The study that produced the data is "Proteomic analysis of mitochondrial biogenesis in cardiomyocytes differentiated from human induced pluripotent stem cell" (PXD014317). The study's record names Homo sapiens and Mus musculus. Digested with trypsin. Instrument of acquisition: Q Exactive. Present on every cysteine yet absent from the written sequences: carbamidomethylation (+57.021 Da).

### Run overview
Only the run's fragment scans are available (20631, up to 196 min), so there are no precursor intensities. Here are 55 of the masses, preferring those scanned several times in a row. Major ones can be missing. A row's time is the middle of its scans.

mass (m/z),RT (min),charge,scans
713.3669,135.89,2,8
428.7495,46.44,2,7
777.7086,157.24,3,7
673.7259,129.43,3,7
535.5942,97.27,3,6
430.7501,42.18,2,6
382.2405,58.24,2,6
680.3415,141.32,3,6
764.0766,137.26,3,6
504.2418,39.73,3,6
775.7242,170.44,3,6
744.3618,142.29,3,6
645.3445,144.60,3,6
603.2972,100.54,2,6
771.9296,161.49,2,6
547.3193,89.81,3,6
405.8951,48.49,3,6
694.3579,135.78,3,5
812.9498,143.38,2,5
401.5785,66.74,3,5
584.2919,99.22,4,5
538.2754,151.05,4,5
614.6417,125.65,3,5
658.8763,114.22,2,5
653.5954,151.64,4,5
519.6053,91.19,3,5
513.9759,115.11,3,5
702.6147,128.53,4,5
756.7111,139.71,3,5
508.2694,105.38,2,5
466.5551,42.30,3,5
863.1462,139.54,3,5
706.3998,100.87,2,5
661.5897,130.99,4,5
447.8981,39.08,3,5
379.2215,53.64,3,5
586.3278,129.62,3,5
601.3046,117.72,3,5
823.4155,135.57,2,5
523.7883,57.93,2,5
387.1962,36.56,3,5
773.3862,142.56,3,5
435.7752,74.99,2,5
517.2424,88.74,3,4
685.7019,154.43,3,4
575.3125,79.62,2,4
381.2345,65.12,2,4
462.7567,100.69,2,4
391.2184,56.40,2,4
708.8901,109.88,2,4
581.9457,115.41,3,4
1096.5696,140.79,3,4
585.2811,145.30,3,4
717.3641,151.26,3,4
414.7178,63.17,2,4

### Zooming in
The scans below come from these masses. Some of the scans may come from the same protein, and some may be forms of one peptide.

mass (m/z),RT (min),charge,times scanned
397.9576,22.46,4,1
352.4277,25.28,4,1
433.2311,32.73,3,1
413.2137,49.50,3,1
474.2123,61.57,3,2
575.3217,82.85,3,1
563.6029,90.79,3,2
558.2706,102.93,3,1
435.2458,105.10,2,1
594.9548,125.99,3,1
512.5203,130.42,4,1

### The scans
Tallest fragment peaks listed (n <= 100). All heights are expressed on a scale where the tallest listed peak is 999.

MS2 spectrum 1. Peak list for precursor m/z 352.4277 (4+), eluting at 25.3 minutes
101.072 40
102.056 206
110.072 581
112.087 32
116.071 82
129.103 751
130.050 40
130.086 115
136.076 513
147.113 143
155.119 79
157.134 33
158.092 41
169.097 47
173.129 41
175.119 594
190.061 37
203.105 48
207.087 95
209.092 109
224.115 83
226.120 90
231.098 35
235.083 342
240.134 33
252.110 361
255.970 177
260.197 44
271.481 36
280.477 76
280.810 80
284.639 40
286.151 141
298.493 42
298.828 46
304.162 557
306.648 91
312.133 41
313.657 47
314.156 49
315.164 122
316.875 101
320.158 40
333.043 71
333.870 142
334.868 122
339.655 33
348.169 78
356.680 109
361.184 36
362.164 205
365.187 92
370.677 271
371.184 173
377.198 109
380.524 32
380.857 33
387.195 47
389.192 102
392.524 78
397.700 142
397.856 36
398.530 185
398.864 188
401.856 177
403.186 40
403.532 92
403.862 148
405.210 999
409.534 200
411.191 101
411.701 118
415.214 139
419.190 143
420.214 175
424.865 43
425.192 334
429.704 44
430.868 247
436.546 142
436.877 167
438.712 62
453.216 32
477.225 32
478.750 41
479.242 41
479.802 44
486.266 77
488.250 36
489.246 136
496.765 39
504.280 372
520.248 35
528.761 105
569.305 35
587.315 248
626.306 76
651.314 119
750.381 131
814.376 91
Candidate: VNHNKYM[+15.9949]VTER
Confidence: 99%
Protein: 5'-3' exonuclease PLD3 (PLD3, Q8IV08)
Fragment assignments: y1 (175.12), y2 (304.16), y3 (405.21), y4 (504.28), y5 (651.31), y6 (814.38), y8^2+ (528.76), y9^3+ (398.53), y10^3+ (436.55), y1-NH3 (158.09), y2-H2O (286.15), y3-H2O (387.20), y4-H2O (486.27), y5-CH4SO (587.32), y6-CH4SO (750.38), y8-CH4SO^2+ (496.77), y8-NH3^2+ (520.25), p-NH3^4+ (348.17), E immonium (102.06), H immonium (110.07), R-NH3 immonium (112.09), Y immonium (136.08), y9^3+ M+1 (398.86), y10^3+ M+1 (436.88)

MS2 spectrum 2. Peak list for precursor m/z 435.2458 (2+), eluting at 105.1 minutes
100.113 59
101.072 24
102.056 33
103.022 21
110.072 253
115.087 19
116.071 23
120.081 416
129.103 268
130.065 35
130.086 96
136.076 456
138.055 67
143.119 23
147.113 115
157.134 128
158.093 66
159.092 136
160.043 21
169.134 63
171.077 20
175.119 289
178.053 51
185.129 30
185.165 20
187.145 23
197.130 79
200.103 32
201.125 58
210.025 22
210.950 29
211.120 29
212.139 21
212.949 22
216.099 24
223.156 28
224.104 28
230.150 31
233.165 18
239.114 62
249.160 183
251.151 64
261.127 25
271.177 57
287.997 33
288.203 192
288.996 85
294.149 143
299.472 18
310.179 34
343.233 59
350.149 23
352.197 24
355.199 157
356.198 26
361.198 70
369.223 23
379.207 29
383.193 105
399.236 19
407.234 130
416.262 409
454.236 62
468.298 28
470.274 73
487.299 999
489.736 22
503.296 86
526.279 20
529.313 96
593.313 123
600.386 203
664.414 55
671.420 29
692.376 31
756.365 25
Candidate: ADPVAQIR
Confidence: 98%
Protein: A kinase anchor protein 8-like (Akap8l, A0A494BBL1, Mus musculus)
Fragment assignments: y1 (175.12), y2 (288.20), y3 (416.26), y4 (487.30), b4 (383.19), y1-NH3 (158.09), y2-NH3 (271.18), y3-NH3 (399.24), y4-NH3 (470.27), a4 (355.20), Q immonium (101.07)

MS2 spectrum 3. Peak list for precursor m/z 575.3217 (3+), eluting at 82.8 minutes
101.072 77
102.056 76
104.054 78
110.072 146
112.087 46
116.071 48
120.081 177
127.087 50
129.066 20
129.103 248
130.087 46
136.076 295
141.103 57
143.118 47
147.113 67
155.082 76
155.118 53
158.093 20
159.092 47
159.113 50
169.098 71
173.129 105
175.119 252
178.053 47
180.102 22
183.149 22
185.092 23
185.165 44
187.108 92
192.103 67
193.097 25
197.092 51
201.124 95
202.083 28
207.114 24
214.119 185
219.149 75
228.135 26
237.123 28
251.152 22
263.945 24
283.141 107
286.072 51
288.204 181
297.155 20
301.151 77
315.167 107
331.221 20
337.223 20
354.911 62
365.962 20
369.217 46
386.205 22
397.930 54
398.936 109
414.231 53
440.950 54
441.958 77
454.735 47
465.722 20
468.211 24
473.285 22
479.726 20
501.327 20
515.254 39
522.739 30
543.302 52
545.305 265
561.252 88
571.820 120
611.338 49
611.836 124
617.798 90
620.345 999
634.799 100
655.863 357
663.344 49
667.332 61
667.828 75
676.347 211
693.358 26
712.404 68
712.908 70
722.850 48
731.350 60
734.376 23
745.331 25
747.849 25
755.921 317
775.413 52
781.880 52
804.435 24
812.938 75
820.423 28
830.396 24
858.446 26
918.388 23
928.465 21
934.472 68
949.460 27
Candidate: VNSLAPGPISGTEGLRR
Confidence: 99%
Protein: Peroxisomal 2,4-dienoyl-CoA reductase [(3E)-enoyl-CoA-producing] (DECR2, Q9NUI1)
Fragment assignments: y1 (175.12), y2 (331.22), y4 (501.33), y10^2+ (543.30), y11^2+ (571.82), y12^2+ (620.35), y13^2+ (655.86), y14^2+ (712.40), y15^2+ (755.92), y16^2+ (812.94), b2 (214.12), b3 (301.15), b4 (414.23), b16^2+ (775.41), y1-NH3 (158.09), y7-NH3^2+ (386.21), y8-NH3 (858.45), y12-H2O^2+ (611.34), y12-NH3^2+ (611.84), y16-NH3^2+ (804.44), b2-NH3 (197.09), b3-H2O (283.14), int. NSL-H2O (297.16), int. NSL (315.17), E immonium (102.06), R-NH3 immonium (112.09), y14^2+ M+1 (712.91)

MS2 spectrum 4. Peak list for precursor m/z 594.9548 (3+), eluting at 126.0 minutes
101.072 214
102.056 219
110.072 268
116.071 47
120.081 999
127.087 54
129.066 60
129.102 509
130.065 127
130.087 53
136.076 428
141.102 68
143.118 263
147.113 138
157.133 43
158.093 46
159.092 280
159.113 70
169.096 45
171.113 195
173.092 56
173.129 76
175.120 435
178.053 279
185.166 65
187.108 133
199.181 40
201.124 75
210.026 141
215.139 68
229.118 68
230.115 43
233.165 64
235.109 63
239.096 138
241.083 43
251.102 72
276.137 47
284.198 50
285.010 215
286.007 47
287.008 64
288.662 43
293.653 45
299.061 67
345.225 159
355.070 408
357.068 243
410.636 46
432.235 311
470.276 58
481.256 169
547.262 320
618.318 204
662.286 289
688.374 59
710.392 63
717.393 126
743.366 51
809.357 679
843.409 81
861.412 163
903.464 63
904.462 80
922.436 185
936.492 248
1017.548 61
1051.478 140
Candidate: M[+15.9949]KLNTQEIFDDWAR
Confidence: 99%
Protein: Cytoplasmic dynein 1 heavy chain 1 (DYNC1H1, Q14204)
Fragment assignments: y1 (175.12), y3 (432.24), y4 (547.26), y5 (662.29), y6 (809.36), y7 (922.44), y8 (1051.48), b2 (276.14), b7 (861.41), y1-NH3 (158.09), b5-H2O^2+ (293.65), b7-H2O (843.41), Q immonium (101.07), E immonium (102.06), F immonium (120.08), W immonium (159.09)

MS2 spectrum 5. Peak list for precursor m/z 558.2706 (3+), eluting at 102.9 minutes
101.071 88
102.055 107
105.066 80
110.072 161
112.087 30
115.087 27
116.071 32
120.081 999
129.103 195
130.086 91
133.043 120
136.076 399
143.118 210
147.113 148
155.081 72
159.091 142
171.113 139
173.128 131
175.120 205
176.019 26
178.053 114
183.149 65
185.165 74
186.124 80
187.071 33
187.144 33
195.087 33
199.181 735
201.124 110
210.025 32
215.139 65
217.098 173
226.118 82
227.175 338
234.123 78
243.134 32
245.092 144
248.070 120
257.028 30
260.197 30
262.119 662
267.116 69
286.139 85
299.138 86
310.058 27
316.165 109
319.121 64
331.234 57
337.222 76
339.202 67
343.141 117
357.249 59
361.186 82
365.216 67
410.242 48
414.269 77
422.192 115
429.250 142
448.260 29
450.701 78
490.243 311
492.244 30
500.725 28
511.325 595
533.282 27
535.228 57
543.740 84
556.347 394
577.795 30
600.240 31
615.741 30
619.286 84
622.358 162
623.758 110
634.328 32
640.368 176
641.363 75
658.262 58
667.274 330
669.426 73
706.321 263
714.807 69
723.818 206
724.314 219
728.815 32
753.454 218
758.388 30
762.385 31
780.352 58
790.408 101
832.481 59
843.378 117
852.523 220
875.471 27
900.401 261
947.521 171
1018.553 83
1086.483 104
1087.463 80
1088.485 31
Candidate: LLISCWGHSEPSMR
Confidence: 99%
Protein: 5'-3' exonuclease PLD3 (PLD3, Q8IV08)
Fragment assignments: y1 (175.12), y4 (490.24), y5 (619.29), y6 (706.32), y7 (843.38), y7^2+ (422.19), y8 (900.40), y8^2+ (450.70), y9 (1086.48), y9^2+ (543.74), y10^2+ (623.76), y11^2+ (667.27), y12^2+ (723.82), y13^2+ (780.35), b2 (227.18), y9-NH3^2+ (535.23), y11-H2O^2+ (658.26), y12-H2O^2+ (714.81), a2 (199.18), E immonium (102.06), H immonium (110.07), R-NH3 immonium (112.09), C(cam) immonium (133.04), W immonium (159.09), y12^2+ M+1 (724.31)

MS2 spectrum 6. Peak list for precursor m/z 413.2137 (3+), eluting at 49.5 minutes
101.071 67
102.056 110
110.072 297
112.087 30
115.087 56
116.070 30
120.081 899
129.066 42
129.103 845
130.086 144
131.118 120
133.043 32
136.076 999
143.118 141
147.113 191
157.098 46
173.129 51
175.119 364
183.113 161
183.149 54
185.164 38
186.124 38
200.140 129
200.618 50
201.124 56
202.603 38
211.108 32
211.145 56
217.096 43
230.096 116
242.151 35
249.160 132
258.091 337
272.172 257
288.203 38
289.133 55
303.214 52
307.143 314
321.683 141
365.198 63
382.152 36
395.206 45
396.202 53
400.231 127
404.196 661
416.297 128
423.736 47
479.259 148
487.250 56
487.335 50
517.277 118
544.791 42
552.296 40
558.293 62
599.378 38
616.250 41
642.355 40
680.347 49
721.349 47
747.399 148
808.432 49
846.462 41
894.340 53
Candidate: AKGETAYLPCK
Confidence: 99%
Protein: Coxsackievirus and adenovirus receptor (CXADR, P78310)
Fragment assignments: y1 (147.11), y2 (307.14), y3 (404.20), y3^2+ (202.60), y4 (517.28), y5 (680.35), b2 (200.14), b5 (487.25), b6 (558.29), b7 (721.35), y1-H2O (129.10), y1-NH3 (130.09), y2-H2O (289.13), b2-NH3 (183.11), b3-H2O^2+ (120.08), int. LP-CO (183.15), int. KG (186.12), int. LP (211.15), int. PC-CO (230.10), int. PC (258.09), E immonium (102.06), C(cam) immonium (133.04), Y immonium (136.08)

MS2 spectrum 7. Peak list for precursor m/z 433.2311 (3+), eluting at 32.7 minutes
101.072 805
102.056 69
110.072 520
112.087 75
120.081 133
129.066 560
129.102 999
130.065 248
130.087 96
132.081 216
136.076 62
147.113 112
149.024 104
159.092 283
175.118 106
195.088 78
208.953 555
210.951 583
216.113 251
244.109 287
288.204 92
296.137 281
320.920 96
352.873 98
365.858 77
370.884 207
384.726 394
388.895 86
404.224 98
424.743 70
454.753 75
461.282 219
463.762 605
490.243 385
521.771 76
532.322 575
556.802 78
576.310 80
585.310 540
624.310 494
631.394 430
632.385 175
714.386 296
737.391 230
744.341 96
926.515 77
Candidate: GAGWTGHVAGTRK
Confidence: 99%
Protein: Nicotinate-nucleotide pyrophosphorylase [carboxylating] (QPRT, Q15274)
Fragment assignments: y1 (147.11), y4 (461.28), y5 (532.32), y6 (631.39), y7^2+ (384.73), y9 (926.52), y9^2+ (463.76), y10^2+ (556.80), y11^2+ (585.31), b2 (129.07), y1-H2O (129.10), y1-NH3 (130.09), y9-H2O^2+ (454.75), y11-H2O^2+ (576.31), a2 (101.07), int. GH (195.09), int. GW-CO (216.11), int. GW (244.11), int. TGH (296.14), H immonium (110.07), R-NH3 immonium (112.09), W immonium (159.09)

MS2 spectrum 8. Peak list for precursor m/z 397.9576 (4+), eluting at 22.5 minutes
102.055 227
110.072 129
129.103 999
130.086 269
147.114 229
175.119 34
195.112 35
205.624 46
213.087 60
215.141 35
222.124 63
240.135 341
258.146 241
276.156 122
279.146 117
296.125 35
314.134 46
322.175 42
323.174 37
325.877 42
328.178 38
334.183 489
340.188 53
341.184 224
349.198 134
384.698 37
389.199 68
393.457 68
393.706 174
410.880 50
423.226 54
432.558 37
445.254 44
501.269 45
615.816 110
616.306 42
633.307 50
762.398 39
Candidate: KQQEETLVDEIEK
Confidence: 90%
Protein: Structural maintenance of chromosomes protein 1B (SMC1B, Q8NDV3)
Fragment assignments: y1 (147.11), y2 (276.16), y5 (633.31), y7^2+ (423.23), y1-H2O (129.10), y1-NH3 (130.09), y2-H2O (258.15), b2-NH3 (240.14), p-H2O^4+ (393.46), p-NH3^4+ (393.71), E immonium (102.06)

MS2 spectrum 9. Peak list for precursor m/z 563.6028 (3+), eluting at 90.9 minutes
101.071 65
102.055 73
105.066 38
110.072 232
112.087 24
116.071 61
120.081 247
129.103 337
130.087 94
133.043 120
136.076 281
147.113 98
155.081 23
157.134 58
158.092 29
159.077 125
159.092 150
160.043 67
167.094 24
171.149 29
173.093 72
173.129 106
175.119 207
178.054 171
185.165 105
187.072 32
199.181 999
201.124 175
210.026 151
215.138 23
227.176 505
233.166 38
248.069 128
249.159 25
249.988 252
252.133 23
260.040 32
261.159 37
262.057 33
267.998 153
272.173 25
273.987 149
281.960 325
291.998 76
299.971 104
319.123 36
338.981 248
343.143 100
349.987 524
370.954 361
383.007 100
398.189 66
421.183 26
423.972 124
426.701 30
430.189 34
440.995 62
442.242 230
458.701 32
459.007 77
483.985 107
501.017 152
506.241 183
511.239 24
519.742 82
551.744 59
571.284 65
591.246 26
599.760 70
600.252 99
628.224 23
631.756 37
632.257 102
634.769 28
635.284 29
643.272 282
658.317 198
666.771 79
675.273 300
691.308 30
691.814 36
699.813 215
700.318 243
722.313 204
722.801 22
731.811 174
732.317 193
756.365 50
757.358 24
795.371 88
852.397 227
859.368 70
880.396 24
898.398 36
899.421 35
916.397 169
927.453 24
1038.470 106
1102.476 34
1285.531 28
Compared with scan 5, the neutral mass is about 16.00 Da heavier. Recurring here: that scan's b2 and y1. Shifted by that mass, divided by the ion's charge: scan 5's y4 to 506.24, y5 to 635.28, y6 to 722.31, y7 to 859.37, y7^2+ to 430.19.
Candidate: LLISCWGHSEPSM[+15.9949]R
Confidence: 99%
Protein: 5'-3' exonuclease PLD3 (PLD3, Q8IV08)
Fragment assignments: y1 (175.12), y4 (506.24), y5 (635.28), y6 (722.31), y7 (859.37), y7^2+ (430.19), y8 (916.40), y8^2+ (458.70), y9 (1102.48), y9^2+ (551.74), y10^2+ (631.76), y11^2+ (675.27), y12^2+ (731.81), b2 (227.18), y1-NH3 (158.09), y4-CH4SO (442.24), y5-CH4SO (571.28), y6-CH4SO (658.32), y7-CH4SO (795.37), y7-CH4SO^2+ (398.19), y7-H2O^2+ (421.18), y8-CH4SO (852.40), y8-CH4SO^2+ (426.70), y9-CH4SO (1038.47), y9-CH4SO^2+ (519.74), y10-CH4SO^2+ (599.76), y11-CH4SO (1285.53), y11-CH4SO^2+ (643.27), y12-CH4SO^2+ (699.81), y12-H2O^2+ (722.80), a2 (199.18), E immonium (102.06), H immonium (110.07), R-NH3 immonium (112.09), C(cam) immonium (133.04), W immonium (159.09), y12-CH4SO^2+ M+1 (700.32), y12^2+ M+1 (732.32)

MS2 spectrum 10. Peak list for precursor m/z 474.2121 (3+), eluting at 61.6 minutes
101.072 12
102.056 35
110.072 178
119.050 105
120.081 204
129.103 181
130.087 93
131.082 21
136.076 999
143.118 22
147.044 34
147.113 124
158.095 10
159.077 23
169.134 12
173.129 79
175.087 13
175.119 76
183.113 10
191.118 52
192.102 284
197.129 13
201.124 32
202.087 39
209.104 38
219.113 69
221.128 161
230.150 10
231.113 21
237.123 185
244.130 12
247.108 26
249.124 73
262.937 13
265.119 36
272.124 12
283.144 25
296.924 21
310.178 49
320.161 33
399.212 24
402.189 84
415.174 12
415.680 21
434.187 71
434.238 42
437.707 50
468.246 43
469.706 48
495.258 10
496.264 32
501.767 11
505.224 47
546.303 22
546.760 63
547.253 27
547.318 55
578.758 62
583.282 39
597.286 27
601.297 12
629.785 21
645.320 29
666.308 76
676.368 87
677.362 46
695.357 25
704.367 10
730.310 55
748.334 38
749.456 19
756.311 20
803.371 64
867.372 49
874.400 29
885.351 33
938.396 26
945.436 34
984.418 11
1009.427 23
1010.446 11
Candidate: YTFAAHM[+15.9949]DGTYK
Confidence: 99%
Protein: Transmembrane emp24 domain-containing protein 2 (TMED2, Q15363)
Fragment assignments: y1 (147.11), y2 (310.18), y4 (468.25), y6 (730.31), y7 (867.37), y7^2+ (434.19), y8 (938.40), y8^2+ (469.71), y9^2+ (505.22), y10^2+ (578.76), b2 (265.12), y1-H2O (129.10), y1-NH3 (130.09), y6-CH4SO (666.31), y7-CH4SO (803.37), y7-CH4SO^2+ (402.19), y8-CH4SO^2+ (437.71), y10-CH4SO^2+ (546.76), b2-H2O (247.11), a2 (237.12), int. GT-CO (131.08), int. GT (159.08), int. FA-CO (191.12), int. AH (209.10), int. FA (219.11), int. TF-CO (221.13), int. TF-H2O (231.11), int. TF (249.12), int. TFA (320.16), H immonium (110.07), F immonium (120.08), Y immonium (136.08)

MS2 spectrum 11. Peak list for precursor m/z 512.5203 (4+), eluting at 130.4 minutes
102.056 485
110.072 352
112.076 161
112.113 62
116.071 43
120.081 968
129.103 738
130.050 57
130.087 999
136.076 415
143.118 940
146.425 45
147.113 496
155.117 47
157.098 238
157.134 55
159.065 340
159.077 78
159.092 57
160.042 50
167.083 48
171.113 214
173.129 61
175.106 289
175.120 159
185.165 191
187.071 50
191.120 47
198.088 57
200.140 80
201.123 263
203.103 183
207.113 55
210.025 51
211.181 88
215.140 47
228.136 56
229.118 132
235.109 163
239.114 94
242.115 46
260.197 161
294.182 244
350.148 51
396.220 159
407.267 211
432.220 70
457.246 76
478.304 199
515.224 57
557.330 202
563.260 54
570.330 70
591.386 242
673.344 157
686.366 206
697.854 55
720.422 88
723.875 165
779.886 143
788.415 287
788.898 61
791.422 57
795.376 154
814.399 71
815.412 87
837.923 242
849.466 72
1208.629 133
Candidate: TTGIVETHFTFKDLYFK
Confidence: 99%
Protein: Guanine nucleotide-binding protein G(i) subunit alpha-3 (GNAI3, P08754)
Fragment assignments: y1 (147.11), y2 (294.18), y3 (457.25), y4 (570.33), y9 (1208.63), y10^2+ (673.34), y11^2+ (723.88), y13^2+ (837.92), b2 (203.10), y1-H2O (129.10), y1-NH3 (130.09), y12-NH3^2+ (779.89), b3-H2O (242.12), a2 (175.11), int. ETHF (515.22), E immonium (102.06), H immonium (110.07), F immonium (120.08), Y immonium (136.08)

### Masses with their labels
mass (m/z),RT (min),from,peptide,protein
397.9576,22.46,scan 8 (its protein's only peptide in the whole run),KQQEETLVDEIEK,SMC1B (rests on one peptide)
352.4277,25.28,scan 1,VNHNKYM[+15.9949]VTER,PLD3
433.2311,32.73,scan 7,GAGWTGHVAGTRK,QPRT
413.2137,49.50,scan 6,AKGETAYLPCK,CXADR
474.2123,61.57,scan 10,YTFAAHM[+15.9949]DGTYK,TMED2
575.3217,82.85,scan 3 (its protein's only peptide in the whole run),VNSLAPGPISGTEGLRR,DECR2 (rests on one peptide)
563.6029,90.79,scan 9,LLISCWGHSEPSM[+15.9949]R,PLD3
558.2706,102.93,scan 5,LLISCWGHSEPSMR,PLD3
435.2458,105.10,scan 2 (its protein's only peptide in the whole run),ADPVAQIR,Akap8l (rests on one peptide)
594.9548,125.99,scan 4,M[+15.9949]KLNTQEIFDDWAR,DYNC1H1
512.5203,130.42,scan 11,TTGIVETHFTFKDLYFK,GNAI3

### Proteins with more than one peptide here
- Scans 1, 5 and 9: 2 peptides of 5'-3' exonuclease PLD3 (PLD3, Q8IV08). These scans cover residues 362-375 and 414-424 of its 490 residues.